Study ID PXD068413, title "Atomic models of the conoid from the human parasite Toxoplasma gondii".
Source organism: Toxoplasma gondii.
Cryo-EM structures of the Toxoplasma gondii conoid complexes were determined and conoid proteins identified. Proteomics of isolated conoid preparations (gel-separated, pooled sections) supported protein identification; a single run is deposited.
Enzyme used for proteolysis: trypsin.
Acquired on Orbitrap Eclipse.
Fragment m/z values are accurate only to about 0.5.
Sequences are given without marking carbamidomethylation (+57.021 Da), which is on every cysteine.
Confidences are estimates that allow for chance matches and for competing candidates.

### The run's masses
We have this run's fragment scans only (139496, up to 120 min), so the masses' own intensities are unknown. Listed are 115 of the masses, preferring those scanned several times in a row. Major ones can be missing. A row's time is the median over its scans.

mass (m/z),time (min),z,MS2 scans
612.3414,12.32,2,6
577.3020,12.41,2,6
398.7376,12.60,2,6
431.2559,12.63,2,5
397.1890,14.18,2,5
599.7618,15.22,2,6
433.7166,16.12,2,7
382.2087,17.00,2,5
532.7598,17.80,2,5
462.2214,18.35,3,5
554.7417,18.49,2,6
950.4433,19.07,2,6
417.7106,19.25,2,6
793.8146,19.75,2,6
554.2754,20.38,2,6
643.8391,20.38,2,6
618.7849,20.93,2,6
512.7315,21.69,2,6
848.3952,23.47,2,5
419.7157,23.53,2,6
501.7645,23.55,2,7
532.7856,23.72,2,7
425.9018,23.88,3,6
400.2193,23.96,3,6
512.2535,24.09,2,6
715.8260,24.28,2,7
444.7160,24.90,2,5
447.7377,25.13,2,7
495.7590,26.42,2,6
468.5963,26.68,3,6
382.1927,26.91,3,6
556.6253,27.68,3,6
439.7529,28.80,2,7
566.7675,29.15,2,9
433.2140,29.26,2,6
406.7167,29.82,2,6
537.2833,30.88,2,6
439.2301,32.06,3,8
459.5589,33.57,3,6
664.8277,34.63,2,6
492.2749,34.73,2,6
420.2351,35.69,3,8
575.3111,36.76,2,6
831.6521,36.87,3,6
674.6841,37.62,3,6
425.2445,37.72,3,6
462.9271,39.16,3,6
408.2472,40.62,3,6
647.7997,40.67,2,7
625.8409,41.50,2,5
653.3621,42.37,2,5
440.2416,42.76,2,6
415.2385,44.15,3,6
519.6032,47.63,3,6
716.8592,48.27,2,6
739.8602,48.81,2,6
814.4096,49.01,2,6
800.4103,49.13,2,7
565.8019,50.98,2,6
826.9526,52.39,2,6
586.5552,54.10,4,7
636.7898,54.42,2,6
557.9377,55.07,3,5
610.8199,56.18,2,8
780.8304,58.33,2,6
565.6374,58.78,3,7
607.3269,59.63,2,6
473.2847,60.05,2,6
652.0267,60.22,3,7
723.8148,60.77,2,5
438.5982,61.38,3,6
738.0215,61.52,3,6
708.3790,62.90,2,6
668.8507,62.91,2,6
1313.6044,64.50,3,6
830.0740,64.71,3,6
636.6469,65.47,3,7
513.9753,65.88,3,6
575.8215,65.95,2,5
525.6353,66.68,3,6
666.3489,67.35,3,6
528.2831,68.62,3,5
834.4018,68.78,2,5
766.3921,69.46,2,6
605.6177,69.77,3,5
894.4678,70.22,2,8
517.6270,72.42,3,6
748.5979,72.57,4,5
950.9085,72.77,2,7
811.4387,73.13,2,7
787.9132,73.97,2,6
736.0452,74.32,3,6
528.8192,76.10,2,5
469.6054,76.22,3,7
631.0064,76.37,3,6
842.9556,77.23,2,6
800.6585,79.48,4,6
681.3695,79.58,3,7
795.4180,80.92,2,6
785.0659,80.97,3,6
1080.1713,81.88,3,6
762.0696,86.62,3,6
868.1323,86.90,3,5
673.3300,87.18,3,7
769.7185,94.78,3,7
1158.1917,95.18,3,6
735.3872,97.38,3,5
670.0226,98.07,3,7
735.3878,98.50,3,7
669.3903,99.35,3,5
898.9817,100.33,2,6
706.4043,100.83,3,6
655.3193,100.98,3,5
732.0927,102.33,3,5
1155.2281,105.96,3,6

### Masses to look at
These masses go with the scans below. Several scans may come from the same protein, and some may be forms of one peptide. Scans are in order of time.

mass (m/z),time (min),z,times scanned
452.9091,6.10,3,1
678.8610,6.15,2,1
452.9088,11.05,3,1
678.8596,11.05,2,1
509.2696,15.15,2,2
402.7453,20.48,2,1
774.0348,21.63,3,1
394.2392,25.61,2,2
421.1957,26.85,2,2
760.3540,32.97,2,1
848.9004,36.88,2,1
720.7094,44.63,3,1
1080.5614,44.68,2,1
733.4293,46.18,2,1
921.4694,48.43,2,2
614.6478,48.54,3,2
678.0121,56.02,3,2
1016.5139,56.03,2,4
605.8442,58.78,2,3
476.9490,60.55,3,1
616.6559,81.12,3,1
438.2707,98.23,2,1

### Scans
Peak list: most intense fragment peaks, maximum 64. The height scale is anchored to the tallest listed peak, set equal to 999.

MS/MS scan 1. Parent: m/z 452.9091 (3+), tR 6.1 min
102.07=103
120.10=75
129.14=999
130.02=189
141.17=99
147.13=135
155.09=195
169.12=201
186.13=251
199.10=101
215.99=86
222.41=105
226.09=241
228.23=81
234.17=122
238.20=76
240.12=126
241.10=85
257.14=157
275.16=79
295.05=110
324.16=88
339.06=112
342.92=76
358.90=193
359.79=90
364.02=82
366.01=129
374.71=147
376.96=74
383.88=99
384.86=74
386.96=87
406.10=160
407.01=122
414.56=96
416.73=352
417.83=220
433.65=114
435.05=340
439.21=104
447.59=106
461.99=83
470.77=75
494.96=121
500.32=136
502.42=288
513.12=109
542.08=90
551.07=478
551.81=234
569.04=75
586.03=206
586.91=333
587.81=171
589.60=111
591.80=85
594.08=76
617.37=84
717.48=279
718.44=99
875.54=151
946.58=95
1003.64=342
Interpretation: GKAPGASAPKEESK (0.99)
From: Uncharacterized protein (TGRH88_077910, A0A7J6K5A7)
Peaks accounted for: y1 = 147.13; y2 = 234.17; y6 = 717.48; y8 = 875.54; y9 = 946.58; y10 = 1003.64; y10++ = 502.42; y11++ = 551.07; b2 = 186.13; b3 = 257.14; b2-NH3 = 169.12; b3-H2O++ = 120.10; y1-H2O or b3++ = 129.14; y6 isotope = 718.44

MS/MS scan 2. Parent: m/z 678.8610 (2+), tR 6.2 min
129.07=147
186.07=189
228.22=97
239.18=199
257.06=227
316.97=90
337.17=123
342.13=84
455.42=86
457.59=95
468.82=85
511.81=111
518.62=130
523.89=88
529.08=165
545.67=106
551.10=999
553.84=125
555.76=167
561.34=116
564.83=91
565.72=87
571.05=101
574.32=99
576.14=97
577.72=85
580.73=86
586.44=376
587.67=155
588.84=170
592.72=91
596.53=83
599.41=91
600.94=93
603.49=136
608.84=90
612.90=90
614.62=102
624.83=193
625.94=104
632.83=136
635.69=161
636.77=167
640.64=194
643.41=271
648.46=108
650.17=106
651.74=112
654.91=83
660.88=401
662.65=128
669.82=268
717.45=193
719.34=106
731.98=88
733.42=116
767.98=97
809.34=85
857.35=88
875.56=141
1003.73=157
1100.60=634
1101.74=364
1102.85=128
Same neutral mass as scan 1, in a different charge state and at about the same time. The peaks in common include scan 1's b2, b3, y6, y8, y10 and y11++.
Interpretation: GKAPGASAPKEESK (0.90)
From: Uncharacterized protein (TGRH88_077910, A0A7J6K5A7)
Peaks accounted for: y6 = 717.45; y8 = 875.56; y10 = 1003.73; y11 = 1100.60; y11++ = 551.10; y12++ = 586.44; b2 = 186.07; b3 = 257.06; b3-H2O = 239.18; b4-NH3 = 337.17; precursor-H2O++ = 669.82; y11 isotope = 1101.74

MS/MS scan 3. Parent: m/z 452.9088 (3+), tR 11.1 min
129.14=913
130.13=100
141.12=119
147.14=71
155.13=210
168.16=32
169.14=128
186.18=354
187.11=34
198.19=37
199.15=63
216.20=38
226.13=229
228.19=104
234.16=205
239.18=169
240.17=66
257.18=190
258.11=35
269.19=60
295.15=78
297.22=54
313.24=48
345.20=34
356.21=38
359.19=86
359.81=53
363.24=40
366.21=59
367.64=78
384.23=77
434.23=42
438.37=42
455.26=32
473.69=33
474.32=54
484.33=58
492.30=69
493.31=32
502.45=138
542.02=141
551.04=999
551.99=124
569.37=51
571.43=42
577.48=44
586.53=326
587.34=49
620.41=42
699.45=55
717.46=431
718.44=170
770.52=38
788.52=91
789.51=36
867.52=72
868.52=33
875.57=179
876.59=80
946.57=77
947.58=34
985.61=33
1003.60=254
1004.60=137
Same precursor as scan 1, but 5 min later. Shared peaks include that scan's y1, y2, y6, y8, y9, y10, y10++ and y11++.
Interpretation: GKAPGASAPKEESK (0.99)
From: Uncharacterized protein (TGRH88_077910, A0A7J6K5A7)
Peaks accounted for: y1 = 147.14; y2 = 234.16; y3 = 363.24; y4 = 492.30; y5 = 620.41; y6 = 717.46; y6++ = 359.19; y7 = 788.52; y8 = 875.57; y8++ = 438.37; y9 = 946.57; y10 = 1003.60; y10++ = 502.45; y11++ = 551.04; y12++ = 586.53; b2 = 186.18; b3 = 257.18; b7 = 569.37; y2-H2O = 216.20; y3-H2O = 345.20; y6-H2O = 699.45; y7-H2O = 770.52; y10-H2O = 985.61; y11-H2O++ = 542.02; b2-H2O = 168.16; b2-NH3 = 169.14; b3-H2O = 239.18; y1-H2O or b3++ = 129.14; y6 isotope = 718.44; y7 isotope = 789.51; y8 isotope = 876.59; y9 isotope = 947.58; y10 isotope = 1004.60

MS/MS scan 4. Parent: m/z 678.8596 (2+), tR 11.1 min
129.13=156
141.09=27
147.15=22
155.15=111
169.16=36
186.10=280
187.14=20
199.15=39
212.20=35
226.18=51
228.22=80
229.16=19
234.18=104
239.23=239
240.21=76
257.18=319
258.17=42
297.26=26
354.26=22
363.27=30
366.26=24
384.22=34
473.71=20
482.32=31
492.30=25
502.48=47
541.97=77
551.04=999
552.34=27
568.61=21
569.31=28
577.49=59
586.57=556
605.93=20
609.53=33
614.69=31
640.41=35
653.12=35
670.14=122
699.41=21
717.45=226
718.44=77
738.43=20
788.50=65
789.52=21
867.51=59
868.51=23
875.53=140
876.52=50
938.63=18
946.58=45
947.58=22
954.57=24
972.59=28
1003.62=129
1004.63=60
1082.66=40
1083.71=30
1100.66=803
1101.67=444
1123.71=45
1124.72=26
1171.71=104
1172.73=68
The same neutral mass as scan 3, at another charge and at about the same time. Shared peaks include scan 3's y6, y7, y8, y9, y10, y10++, y11++ and y12++.
Interpretation: GKAPGASAPKEESK (0.99)
From: Uncharacterized protein (TGRH88_077910, A0A7J6K5A7)
Peaks accounted for: y1 = 147.15; y2 = 234.18; y3 = 363.27; y4 = 492.30; y6 = 717.45; y7 = 788.50; y8 = 875.53; y9 = 946.58; y10 = 1003.62; y10++ = 502.48; y11 = 1100.66; y11++ = 551.04; y12 = 1171.71; y12++ = 586.57; b2 = 186.10; b3 = 257.18; b4 = 354.26; b6 = 482.32; b7 = 569.31; b8 = 640.41; b12 = 1123.71; y1-H2O = 129.13; y6-H2O = 699.41; y11-H2O = 1082.66; b2-NH3 = 169.16; b3-H2O = 239.23; b7-NH3 = 552.34; precursor-H2O++ = 670.14; y6 isotope = 718.44; y7 isotope = 789.52; y8 isotope = 876.52; y9 isotope = 947.58; y10 isotope = 1004.63; y11-H2O isotope = 1083.71; y11 isotope = 1101.67; b12 isotope = 1124.72; y12 isotope = 1172.73

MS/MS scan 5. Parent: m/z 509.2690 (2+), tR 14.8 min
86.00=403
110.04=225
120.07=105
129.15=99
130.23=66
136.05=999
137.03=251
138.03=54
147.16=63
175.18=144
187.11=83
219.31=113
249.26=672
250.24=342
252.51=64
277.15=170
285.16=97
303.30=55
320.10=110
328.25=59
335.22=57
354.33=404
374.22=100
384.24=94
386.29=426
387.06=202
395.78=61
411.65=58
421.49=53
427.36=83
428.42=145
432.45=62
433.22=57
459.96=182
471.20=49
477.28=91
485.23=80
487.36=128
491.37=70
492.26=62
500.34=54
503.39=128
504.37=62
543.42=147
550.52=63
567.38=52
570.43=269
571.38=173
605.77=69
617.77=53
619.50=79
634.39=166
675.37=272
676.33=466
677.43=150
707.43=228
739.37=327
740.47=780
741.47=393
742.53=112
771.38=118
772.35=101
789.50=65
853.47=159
Interpretation: VFHM[+15.9949]IAQR (0.99)
From: RNA helicase (TGME49_256770, A0A125YSV6)
Peaks accounted for: y1 = 175.18; y2 = 303.30; y3 = 374.22; y4 = 487.36; y5 = 634.39; y6 = 771.38; y6++ = 386.29; y7++ = 459.96; b3 = 384.24; y2-H2O = 285.16; a2 = 219.31; precursor-H2O++ = 500.34; imm. L/I = 86.00; imm. H = 110.04; imm. F = 120.07

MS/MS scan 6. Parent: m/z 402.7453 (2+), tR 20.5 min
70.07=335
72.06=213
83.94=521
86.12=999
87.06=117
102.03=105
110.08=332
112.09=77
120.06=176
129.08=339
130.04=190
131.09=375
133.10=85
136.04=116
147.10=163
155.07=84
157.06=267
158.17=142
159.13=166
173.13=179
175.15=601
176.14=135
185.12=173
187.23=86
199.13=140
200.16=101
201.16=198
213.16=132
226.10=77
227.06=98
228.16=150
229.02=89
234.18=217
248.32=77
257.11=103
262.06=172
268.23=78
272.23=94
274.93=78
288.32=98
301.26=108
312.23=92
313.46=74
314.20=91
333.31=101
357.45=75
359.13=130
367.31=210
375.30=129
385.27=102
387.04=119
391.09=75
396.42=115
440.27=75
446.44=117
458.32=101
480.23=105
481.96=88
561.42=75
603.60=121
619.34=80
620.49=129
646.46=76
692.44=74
Interpretation: SASLLVSK (0.98)
From: Uncharacterized protein (TGME49_320010, A0A125YMQ2)
Peaks accounted for: y1 = 147.10; y2 = 234.18; y3 = 333.31; y4 = 446.44; y6 = 646.46; b2 = 159.13; b4 = 359.13; y1-H2O = 129.08; b3-H2O = 228.16; a2 = 131.09; imm. V = 72.06; imm. L/I = 86.12

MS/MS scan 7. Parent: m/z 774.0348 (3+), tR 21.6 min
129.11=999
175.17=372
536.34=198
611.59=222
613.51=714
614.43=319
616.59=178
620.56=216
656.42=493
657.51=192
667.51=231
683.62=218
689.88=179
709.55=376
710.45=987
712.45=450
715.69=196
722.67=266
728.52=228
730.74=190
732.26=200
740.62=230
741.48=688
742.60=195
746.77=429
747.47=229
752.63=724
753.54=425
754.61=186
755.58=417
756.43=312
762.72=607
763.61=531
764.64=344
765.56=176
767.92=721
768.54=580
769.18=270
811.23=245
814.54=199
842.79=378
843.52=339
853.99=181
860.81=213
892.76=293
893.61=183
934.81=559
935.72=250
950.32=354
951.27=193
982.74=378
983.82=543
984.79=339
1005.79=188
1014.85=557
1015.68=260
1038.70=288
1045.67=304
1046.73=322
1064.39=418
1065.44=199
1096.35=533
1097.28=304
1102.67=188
Interpretation: no reliable match

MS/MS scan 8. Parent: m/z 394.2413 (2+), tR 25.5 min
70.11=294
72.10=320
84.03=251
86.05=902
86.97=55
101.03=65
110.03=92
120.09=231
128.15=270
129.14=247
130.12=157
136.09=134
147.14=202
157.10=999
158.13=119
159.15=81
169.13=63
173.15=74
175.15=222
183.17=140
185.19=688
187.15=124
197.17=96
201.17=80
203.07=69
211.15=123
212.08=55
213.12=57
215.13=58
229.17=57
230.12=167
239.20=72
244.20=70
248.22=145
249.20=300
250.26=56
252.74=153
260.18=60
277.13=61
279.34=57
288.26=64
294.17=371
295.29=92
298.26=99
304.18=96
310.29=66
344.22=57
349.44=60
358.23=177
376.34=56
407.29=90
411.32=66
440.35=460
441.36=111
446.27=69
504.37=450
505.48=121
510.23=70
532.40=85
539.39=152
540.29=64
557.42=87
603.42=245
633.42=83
Interpretation: AIVPIM[+15.9949]K (0.99)
From: RNA helicase (TGME49_256770, A0A125YSV6)
Peaks accounted for: y1 = 147.14; y2 = 294.17; y3 = 407.29; y4 = 504.37; y4++ = 252.74; y5 = 603.42; b2 = 185.19; y2-NH3 = 277.13; a2 = 157.10; imm. P = 70.11; imm. V = 72.10; imm. L/I = 86.05; y4 isotope = 505.48

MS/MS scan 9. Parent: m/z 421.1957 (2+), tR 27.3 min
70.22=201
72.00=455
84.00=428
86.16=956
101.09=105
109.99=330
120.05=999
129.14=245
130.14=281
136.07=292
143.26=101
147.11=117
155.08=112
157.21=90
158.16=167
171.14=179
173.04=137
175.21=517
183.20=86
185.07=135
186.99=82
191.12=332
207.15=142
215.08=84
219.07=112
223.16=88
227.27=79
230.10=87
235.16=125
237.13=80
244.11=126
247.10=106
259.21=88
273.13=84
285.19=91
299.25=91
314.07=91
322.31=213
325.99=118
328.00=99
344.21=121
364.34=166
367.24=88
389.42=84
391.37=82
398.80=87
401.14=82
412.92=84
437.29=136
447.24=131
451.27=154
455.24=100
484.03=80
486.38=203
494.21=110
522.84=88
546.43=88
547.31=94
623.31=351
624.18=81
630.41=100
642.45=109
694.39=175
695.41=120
Interpretation: FAGDEFR (0.95)
From: Uncharacterized protein (TGRH88_077910, A0A7J6K5A7)
Peaks accounted for: y1 = 175.21; y2 = 322.31; y3 = 451.27; y5 = 623.31; y6 = 694.39; b2 = 219.07; y1-H2O = 157.21; y1-NH3 = 158.16; a2 = 191.12; y5 isotope = 624.18

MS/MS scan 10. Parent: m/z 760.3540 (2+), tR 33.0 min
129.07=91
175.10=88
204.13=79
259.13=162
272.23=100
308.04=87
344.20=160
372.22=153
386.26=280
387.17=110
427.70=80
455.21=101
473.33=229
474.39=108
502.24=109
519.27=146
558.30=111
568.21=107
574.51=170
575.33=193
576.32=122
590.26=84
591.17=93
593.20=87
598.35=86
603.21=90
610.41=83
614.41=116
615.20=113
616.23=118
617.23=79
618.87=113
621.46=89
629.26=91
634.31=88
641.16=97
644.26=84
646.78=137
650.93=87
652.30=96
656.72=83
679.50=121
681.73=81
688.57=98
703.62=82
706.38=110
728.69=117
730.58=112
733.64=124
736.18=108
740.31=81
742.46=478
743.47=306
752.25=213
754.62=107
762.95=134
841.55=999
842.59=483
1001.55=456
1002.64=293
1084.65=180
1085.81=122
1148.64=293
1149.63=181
Interpretation: GSNIM[+15.9949]CPGLTSPGGR (0.99)
From: Cell cycle regulator protein (TGME49_221490, S8FB03)
Peaks accounted for: y1 = 175.10; y4 = 386.26; y5 = 473.33; y6 = 574.51; y9 = 841.55; y10 = 1001.55; y11 = 1148.64; y13++ = 688.57; b3 = 259.13; b4 = 372.22; b5 = 519.27; y3-NH3 = 272.23; b5-NH3 = 502.24; a4 or y7++ = 344.20; y9 isotope = 842.59; y10 isotope = 1002.64; y11 isotope = 1149.63

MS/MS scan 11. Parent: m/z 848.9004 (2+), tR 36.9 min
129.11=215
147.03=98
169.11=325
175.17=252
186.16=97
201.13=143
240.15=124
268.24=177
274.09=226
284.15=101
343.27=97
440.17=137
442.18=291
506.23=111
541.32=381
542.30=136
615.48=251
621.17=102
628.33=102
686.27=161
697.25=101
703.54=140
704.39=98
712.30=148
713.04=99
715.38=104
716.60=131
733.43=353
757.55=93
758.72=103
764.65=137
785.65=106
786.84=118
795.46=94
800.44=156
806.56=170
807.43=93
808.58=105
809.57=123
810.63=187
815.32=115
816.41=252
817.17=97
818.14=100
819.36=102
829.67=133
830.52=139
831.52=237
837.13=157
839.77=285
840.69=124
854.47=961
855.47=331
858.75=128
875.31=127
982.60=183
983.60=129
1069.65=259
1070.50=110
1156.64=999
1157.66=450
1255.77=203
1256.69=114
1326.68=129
Interpretation: TGDPAVSSQPAAYGGYR (0.99)
From: Uncharacterized protein (TGME49_320010, A0A125YMQ2)
Peaks accounted for: y1 = 175.17; y5 = 615.48; y6 = 686.27; y7 = 757.55; y8 = 854.47; y9 = 982.60; y10 = 1069.65; y11 = 1156.64; y12 = 1255.77; y13 = 1326.68; b3 = 274.09; b5 = 442.18; b6 = 541.32; b7 = 628.33; b8 = 715.38; b8-H2O = 697.25; a4 = 343.27; precursor-H2O++ = 839.77; b6 isotope = 542.30; y8 isotope = 855.47; y9 isotope = 983.60; y10 isotope = 1070.50; y11 isotope = 1157.66; y12 isotope = 1256.69

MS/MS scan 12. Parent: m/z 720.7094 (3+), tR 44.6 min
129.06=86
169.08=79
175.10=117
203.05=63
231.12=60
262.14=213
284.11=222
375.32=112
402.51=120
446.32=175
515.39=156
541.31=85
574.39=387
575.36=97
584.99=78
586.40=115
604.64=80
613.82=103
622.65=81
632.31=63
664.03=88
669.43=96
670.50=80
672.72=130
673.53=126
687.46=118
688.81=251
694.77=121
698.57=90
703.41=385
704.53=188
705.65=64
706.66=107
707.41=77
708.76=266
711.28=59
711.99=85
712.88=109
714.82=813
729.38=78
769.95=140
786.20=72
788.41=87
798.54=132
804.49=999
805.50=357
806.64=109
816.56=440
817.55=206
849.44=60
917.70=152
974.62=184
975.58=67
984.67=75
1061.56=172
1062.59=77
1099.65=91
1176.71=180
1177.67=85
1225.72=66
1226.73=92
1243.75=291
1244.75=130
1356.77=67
Interpretation: KTATIATEPADSGITEQAISR (0.99)
From: Uncharacterized protein (TGRH88_077910, A0A7J6K5A7)
Peaks accounted for: y1 = 175.10; y2 = 262.14; y3 = 375.32; y4 = 446.32; y5 = 574.39; y6 = 703.41; y7 = 804.49; y8 = 917.70; y9 = 974.62; y10 = 1061.56; y11 = 1176.71; b5 = 515.39; b6 = 586.40; b7 = 687.46; b8 = 816.56; b10 = 984.67; b11 = 1099.65; b13 = 1243.75; b13++ = 622.65; b14 = 1356.77; y13-H2O++ = 664.03; b7-H2O = 669.43; b8-H2O = 798.54; b11-H2O++ = 541.31; b12-H2O++ = 584.99; b13-H2O = 1225.72; precursor-H2O+++ = 714.82; y5 isotope = 575.36; y6 isotope = 704.53; y7 isotope = 805.50; b8 isotope = 817.55; y9 isotope = 975.58; y10 isotope = 1062.59; y11 isotope = 1177.67; b13 isotope = 1244.75

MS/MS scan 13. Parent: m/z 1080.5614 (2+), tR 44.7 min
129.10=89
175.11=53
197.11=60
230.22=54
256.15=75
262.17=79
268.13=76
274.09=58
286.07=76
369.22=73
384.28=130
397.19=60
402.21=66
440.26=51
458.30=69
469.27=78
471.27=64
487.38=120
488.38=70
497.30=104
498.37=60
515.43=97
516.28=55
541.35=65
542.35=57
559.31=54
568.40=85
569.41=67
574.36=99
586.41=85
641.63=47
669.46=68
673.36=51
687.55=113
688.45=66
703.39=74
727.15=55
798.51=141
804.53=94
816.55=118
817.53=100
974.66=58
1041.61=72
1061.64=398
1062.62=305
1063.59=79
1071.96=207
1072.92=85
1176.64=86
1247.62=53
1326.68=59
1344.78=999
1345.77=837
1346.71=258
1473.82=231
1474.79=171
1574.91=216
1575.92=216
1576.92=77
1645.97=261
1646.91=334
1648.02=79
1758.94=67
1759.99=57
Same neutral mass as scan 12, at another charge and at about the same time. Recurring here: that scan's y1, y2, y5, y6, y7, y9, y10 and y11.
Interpretation: KTATIATEPADSGITEQAISR (0.99)
From: Uncharacterized protein (TGRH88_077910, A0A7J6K5A7)
Peaks accounted for: y1 = 175.11; y2 = 262.17; y5 = 574.36; y6 = 703.39; y7 = 804.53; y9 = 974.66; y10 = 1061.64; y11 = 1176.64; y12 = 1247.62; y13 = 1344.78; y14 = 1473.82; y15 = 1574.91; y16 = 1645.97; y17 = 1758.94; b2 = 230.22; b4 = 402.21; b5 = 515.43; b6 = 586.41; b7 = 687.55; b8 = 816.55; y13-H2O = 1326.68; b4-H2O = 384.28; b5-H2O = 497.30; b6-H2O = 568.40; b7-H2O = 669.46; b8-H2O = 798.51; a5 = 487.38; precursor-H2O++ = 1071.96; b7 isotope = 688.45; y10 isotope = 1062.62; y13 isotope = 1345.77; y14 isotope = 1474.79; y15 isotope = 1575.92; y16 isotope = 1646.91; y17 isotope = 1759.99

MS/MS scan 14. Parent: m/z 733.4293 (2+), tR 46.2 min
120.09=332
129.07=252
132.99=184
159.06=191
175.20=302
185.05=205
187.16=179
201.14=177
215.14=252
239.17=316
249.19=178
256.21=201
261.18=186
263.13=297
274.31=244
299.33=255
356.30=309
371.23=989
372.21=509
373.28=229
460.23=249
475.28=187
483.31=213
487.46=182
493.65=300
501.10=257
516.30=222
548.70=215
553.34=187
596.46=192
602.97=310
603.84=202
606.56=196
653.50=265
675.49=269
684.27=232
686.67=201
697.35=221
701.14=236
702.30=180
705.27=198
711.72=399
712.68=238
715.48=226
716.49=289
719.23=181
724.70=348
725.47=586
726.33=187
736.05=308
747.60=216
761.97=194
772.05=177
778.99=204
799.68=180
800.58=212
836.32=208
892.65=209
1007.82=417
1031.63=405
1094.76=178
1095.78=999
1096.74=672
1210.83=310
Interpretation: VRDPQALILSPTR (0.99)
From: RNA helicase (TGME49_256770, A0A125YSV6)
Peaks accounted for: y1 = 175.20; y4 = 460.23; y6 = 686.67; y7 = 799.68; y10 = 1095.78; y10++ = 548.70; y11 = 1210.83; y12++ = 684.27; b2 = 256.21; b3 = 371.23; b5 = 596.46; b2-NH3 = 239.17; precursor-H2O++ = 724.70; y10 isotope = 1096.74

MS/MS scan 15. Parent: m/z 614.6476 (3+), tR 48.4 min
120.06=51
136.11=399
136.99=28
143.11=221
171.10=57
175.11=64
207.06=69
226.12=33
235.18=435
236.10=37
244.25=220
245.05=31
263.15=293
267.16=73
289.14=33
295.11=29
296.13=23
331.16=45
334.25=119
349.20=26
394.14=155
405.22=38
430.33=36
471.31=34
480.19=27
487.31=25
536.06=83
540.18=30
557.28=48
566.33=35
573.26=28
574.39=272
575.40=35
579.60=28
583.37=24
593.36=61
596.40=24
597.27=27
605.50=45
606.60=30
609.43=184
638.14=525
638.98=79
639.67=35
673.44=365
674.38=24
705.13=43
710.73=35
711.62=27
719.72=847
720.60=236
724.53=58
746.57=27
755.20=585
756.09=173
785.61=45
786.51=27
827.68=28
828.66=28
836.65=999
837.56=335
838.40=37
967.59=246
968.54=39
Interpretation: GIYAYGFERPSAVQQR (0.99)
From: RNA helicase (TGME49_256770, A0A125YSV6)
Peaks accounted for: y1 = 175.11; y8++ = 471.31; y9++ = 536.06; y10++ = 609.43; y11++ = 638.14; y12++ = 719.72; y13++ = 755.20; y14++ = 836.65; b2 = 171.10; b3 = 334.25; b4 = 405.22; y5-H2O = 583.37; a2 = 143.11; imm. F = 120.06; imm. Y = 136.11

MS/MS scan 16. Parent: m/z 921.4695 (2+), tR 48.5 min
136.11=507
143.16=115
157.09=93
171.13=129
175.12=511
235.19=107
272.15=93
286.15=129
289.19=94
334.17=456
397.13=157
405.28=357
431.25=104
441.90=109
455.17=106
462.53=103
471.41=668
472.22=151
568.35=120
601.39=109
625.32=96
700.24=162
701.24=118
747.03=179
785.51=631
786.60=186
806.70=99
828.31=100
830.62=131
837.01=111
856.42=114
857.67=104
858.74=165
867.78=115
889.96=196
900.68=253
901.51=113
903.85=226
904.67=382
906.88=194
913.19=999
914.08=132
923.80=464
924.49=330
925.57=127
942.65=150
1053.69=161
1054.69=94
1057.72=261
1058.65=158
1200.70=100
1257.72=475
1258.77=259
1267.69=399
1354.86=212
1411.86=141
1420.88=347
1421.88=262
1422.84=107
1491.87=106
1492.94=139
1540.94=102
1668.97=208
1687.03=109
Same neutral mass as scan 15, in a different charge state and at about the same time. Shared peaks include that scan's b2, b3, b4, y1 and y8++.
Interpretation: GIYAYGFERPSAVQQR (0.99)
From: RNA helicase (TGME49_256770, A0A125YSV6)
Peaks accounted for: y1 = 175.12; y3 = 431.25; y5 = 601.39; y7 = 785.51; y8++ = 471.41; b2 = 171.13; b3 = 334.17; b4 = 405.28; b5 = 568.35; b6 = 625.32; b9 = 1057.72; b13 = 1411.86; y1-H2O = 157.09; y2-NH3 = 286.15; y9-NH3 = 1053.69; y10-NH3 = 1200.70; y11-NH3 = 1257.72; y13-NH3 = 1491.87; a2 = 143.16; imm. Y = 136.11; y7 isotope = 786.60; y9-NH3 isotope = 1054.69; b9 isotope = 1058.65; y11-NH3 isotope = 1258.77

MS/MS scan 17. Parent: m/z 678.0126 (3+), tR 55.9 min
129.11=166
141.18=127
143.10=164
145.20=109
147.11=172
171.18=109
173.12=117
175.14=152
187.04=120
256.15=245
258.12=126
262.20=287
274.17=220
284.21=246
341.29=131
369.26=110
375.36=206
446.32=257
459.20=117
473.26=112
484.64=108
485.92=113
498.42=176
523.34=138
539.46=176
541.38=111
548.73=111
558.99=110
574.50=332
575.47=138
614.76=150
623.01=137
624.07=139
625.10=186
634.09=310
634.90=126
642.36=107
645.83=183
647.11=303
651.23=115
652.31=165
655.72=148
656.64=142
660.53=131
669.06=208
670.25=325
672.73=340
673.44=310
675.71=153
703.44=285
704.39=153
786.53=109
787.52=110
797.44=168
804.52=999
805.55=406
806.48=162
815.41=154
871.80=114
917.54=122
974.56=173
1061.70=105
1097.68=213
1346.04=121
Against scan 12, the neutral mass is about 128.09 Da lighter. The peaks in common include scan 12's y3, y4, y5, y6, y7, y8, y9 and y10.
Interpretation: TATIATEPADSGITEQAISR (0.99)
From: Uncharacterized protein (TGRH88_077910, A0A7J6K5A7)
Peaks accounted for: y1 = 175.14; y2 = 262.20; y3 = 375.36; y4 = 446.32; y5 = 574.50; y6 = 703.44; y7 = 804.52; y8 = 917.54; y9 = 974.56; y10 = 1061.70; b2 = 173.12; b3 = 274.17; b13++ = 614.76; b3-H2O = 256.15; b4-H2O = 369.26; b6-H2O = 541.38; a2 = 145.20; y5 isotope = 575.47; y6 isotope = 704.39; y7 isotope = 805.55

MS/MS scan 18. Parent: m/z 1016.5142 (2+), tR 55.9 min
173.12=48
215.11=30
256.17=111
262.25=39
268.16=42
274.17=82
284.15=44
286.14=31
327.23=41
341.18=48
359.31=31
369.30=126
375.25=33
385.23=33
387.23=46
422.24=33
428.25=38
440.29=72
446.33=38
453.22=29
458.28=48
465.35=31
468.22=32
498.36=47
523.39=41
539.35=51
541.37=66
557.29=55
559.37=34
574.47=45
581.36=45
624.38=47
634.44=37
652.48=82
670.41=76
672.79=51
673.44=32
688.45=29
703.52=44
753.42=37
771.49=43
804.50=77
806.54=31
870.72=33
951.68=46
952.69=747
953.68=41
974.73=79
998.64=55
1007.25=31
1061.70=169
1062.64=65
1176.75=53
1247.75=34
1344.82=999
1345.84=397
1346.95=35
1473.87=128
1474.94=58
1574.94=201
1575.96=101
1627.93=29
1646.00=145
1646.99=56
Same neutral mass as scan 17, in a different charge state and at about the same time. Shared peaks include that scan's y2, y3, y4, y5, y6, y7, y9 and y10.
Interpretation: TATIATEPADSGITEQAISR (0.99)
From: Uncharacterized protein (TGRH88_077910, A0A7J6K5A7)
Peaks accounted for: y2 = 262.25; y3 = 375.25; y4 = 446.33; y5 = 574.47; y6 = 703.52; y7 = 804.50; y9 = 974.73; y10 = 1061.70; y11 = 1176.75; y12 = 1247.75; y13 = 1344.82; y14 = 1473.87; y15 = 1574.94; y16 = 1646.00; b2 = 173.12; b3 = 274.17; b4 = 387.23; b5 = 458.28; b6 = 559.37; b7 = 688.45; y16-H2O = 1627.93; b3-H2O = 256.17; b4-H2O = 369.30; b6-H2O = 541.37; b7-H2O = 670.41; a4 = 359.31; y10 isotope = 1062.64; y13 isotope = 1345.84; y14 isotope = 1474.94; y15 isotope = 1575.96; y16 isotope = 1646.99

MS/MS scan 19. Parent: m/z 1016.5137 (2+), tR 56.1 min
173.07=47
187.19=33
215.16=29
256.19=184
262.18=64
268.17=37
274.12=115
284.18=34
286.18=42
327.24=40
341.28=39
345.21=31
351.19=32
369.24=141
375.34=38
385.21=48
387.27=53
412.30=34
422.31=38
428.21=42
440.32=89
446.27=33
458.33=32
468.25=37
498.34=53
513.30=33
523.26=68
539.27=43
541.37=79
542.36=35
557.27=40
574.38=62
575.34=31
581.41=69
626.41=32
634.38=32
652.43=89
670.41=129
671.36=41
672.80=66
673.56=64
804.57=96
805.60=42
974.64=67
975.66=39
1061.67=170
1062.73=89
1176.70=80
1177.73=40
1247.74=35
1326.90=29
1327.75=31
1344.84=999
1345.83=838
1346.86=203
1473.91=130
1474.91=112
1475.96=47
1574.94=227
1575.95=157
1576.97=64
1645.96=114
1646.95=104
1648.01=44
The same precursor as scan 18 and at about the same time. Shared peaks include that scan's y9, y10, y11, y12, y13, y14, y15 and y16.
Interpretation: TATIATEPADSGITEQAISR (0.99)
From: Uncharacterized protein (TGRH88_077910, A0A7J6K5A7)
Peaks accounted for: y2 = 262.18; y3 = 375.34; y4 = 446.27; y5 = 574.38; y7 = 804.57; y9 = 974.64; y10 = 1061.67; y11 = 1176.70; y12 = 1247.74; y13 = 1344.84; y14 = 1473.91; y15 = 1574.94; y16 = 1645.96; b3 = 274.12; b4 = 387.27; b5 = 458.33; y13-H2O = 1326.90; y13-NH3 = 1327.75; b3-H2O = 256.19; b4-H2O = 369.24; b5-H2O = 440.32; b6-H2O = 541.37; b7-H2O = 670.41; b6-H2O isotope = 542.36; y5 isotope = 575.34; b7-H2O isotope = 671.36; y7 isotope = 805.60; y9 isotope = 975.66; y10 isotope = 1062.73; y11 isotope = 1177.73; y13 isotope = 1345.83; y14 isotope = 1474.91; y15 isotope = 1575.95; y16 isotope = 1646.95

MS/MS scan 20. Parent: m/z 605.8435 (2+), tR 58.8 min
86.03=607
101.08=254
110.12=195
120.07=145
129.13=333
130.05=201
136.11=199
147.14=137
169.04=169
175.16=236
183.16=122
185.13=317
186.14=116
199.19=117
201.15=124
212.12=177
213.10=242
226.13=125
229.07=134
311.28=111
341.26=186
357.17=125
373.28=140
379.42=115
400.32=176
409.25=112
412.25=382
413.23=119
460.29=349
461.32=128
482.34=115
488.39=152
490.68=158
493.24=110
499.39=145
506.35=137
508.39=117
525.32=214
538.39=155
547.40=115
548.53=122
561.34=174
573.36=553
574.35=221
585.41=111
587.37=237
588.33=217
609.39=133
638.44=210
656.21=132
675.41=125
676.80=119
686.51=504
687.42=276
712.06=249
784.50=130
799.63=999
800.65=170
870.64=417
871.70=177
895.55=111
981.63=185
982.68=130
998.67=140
Compared with scan 14, this peptide measures about 255.17 Da lighter. The peaks in common include that scan's y1, y4, y6, y7 and y10++. Shifted by that mass: scan 14's b5 to 341.26 (b3 here).
Interpretation: DPQALILSPTR (0.99)
From: RNA helicase (TGME49_256770, A0A125YSV6)
Peaks accounted for: y1 = 175.16; y3 = 373.28; y4 = 460.29; y5 = 573.36; y6 = 686.51; y7 = 799.63; y7++ = 400.32; y8 = 870.64; y9 = 998.67; y10++ = 548.53; b2 = 213.10; b3 = 341.26; b4 = 412.25; b5 = 525.32; b6 = 638.44; y9-NH3 = 981.63; b5-NH3 = 508.39; a2 = 185.13; imm. L/I = 86.03; b4 isotope = 413.23; y4 isotope = 461.32; y5 isotope = 574.35; y6 isotope = 687.42; y7 isotope = 800.65; y8 isotope = 871.70; y9-NH3 isotope = 982.68

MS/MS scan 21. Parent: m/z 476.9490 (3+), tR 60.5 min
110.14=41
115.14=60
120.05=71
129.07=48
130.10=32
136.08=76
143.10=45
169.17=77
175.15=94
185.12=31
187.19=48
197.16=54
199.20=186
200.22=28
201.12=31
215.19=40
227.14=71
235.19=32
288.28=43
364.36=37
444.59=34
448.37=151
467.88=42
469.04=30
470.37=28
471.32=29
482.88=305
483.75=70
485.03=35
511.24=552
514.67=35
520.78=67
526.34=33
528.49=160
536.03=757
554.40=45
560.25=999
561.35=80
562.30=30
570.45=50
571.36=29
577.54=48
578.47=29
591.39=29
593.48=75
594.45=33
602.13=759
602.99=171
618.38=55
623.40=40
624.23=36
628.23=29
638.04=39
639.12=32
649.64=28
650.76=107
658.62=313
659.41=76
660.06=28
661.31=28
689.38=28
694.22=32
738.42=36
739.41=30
Interpretation: no confident match

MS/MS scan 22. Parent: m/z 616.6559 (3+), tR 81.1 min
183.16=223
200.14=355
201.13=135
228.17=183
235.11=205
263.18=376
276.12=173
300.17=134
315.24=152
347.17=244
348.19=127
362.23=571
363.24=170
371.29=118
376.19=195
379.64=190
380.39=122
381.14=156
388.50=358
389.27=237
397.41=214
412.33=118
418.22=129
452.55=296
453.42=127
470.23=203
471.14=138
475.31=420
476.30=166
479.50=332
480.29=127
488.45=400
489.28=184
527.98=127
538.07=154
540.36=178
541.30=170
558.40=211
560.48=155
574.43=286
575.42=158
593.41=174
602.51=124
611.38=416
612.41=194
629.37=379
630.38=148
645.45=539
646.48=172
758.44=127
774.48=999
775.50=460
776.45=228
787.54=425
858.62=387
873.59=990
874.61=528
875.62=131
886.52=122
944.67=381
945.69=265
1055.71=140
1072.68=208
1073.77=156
Interpretation: QVSTAAAM[+15.9949]QAVEAVLSQK (0.99)
From: Uncharacterized protein (TGRH88_077910, A0A7J6K5A7)
Peaks accounted for: y3 = 362.23; y4 = 475.31; y5 = 574.43; y6 = 645.45; y7 = 774.48; y8 = 873.59; y9 = 944.67; y10 = 1072.68; b2 = 228.17; b3 = 315.24; b6 = 558.40; b7 = 629.37; b10++ = 488.45; b11++ = 538.07; b12++ = 602.51; b16++ = 787.54; y10-H2O++ = 527.98; b5-NH3 = 470.23; b6-H2O = 540.36; b10-H2O++ = 479.50; b12-H2O++ = 593.41; a2 = 200.14; b8-H2O or y15-H2O++ = 758.44; y3 isotope = 363.24; y4 isotope = 476.30; b7 isotope = 630.38; y6 isotope = 646.48; y7 isotope = 775.50; y8 isotope = 874.61; y9 isotope = 945.69; y10 isotope = 1073.77

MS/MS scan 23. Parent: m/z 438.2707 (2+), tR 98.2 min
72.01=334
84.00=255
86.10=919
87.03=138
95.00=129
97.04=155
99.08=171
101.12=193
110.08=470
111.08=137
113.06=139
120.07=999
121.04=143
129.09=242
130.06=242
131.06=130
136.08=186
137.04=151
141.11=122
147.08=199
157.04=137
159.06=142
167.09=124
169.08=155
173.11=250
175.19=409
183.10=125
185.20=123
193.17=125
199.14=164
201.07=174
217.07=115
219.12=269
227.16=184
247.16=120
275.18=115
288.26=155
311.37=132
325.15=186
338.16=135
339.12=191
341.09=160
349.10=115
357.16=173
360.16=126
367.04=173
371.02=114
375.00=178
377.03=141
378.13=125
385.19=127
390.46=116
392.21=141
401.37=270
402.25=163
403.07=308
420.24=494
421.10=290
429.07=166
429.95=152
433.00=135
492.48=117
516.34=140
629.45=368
Interpretation: no reliable match

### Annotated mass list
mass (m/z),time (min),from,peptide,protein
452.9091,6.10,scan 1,GKAPGASAPKEESK,Uncharacterized protein (A0A7J6K5A7)
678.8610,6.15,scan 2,GKAPGASAPKEESK,Uncharacterized protein (A0A7J6K5A7)
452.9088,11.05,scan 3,GKAPGASAPKEESK,Uncharacterized protein (A0A7J6K5A7)
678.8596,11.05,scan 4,GKAPGASAPKEESK,Uncharacterized protein (A0A7J6K5A7)
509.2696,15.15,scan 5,VFHM[+15.9949]IAQR,RNA helicase (A0A125YSV6)
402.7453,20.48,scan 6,SASLLVSK,Uncharacterized protein (A0A125YMQ2)
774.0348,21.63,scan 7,no label,-
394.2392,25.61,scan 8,AIVPIM[+15.9949]K,RNA helicase (A0A125YSV6)
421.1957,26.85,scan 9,FAGDEFR,Uncharacterized protein (A0A7J6K5A7)
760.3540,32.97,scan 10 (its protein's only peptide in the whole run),GSNIM[+15.9949]CPGLTSPGGR,Cell cycle regulator protein (S8FB03) (rests on one peptide)
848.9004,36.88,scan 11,TGDPAVSSQPAAYGGYR,Uncharacterized protein (A0A125YMQ2)
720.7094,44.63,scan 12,KTATIATEPADSGITEQAISR,Uncharacterized protein (A0A7J6K5A7)
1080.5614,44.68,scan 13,KTATIATEPADSGITEQAISR,Uncharacterized protein (A0A7J6K5A7)
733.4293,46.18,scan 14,VRDPQALILSPTR,RNA helicase (A0A125YSV6)
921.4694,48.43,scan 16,GIYAYGFERPSAVQQR,RNA helicase (A0A125YSV6)
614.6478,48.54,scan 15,GIYAYGFERPSAVQQR,RNA helicase (A0A125YSV6)
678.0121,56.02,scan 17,TATIATEPADSGITEQAISR,Uncharacterized protein (A0A7J6K5A7)
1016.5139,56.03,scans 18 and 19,TATIATEPADSGITEQAISR,Uncharacterized protein (A0A7J6K5A7)
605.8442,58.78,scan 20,DPQALILSPTR,RNA helicase (A0A125YSV6)
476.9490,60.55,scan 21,no label,-
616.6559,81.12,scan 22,QVSTAAAM[+15.9949]QAVEAVLSQK,Uncharacterized protein (A0A7J6K5A7)
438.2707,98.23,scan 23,no label,-

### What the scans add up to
- Scans 1, 2, 3, 4, 9, 12, 13, 17, 18, 19 and 22: 5 peptides of Uncharacterized protein (TGRH88_077910, A0A7J6K5A7). These scans cover residues 561-599 and 652-672 of its 674 residues.
- Scans 5, 8, 14, 15, 16 and 20: 5 peptides of RNA helicase (TGME49_256770, A0A125YSV6). These scans cover residues 36-58, 88-100 and 151-158 of its 395 residues.
- Scans 6 and 11: 2 peptides of Uncharacterized protein (TGME49_320010, A0A125YMQ2). These scans cover residues 350-357 and 646-662 of its 964 residues.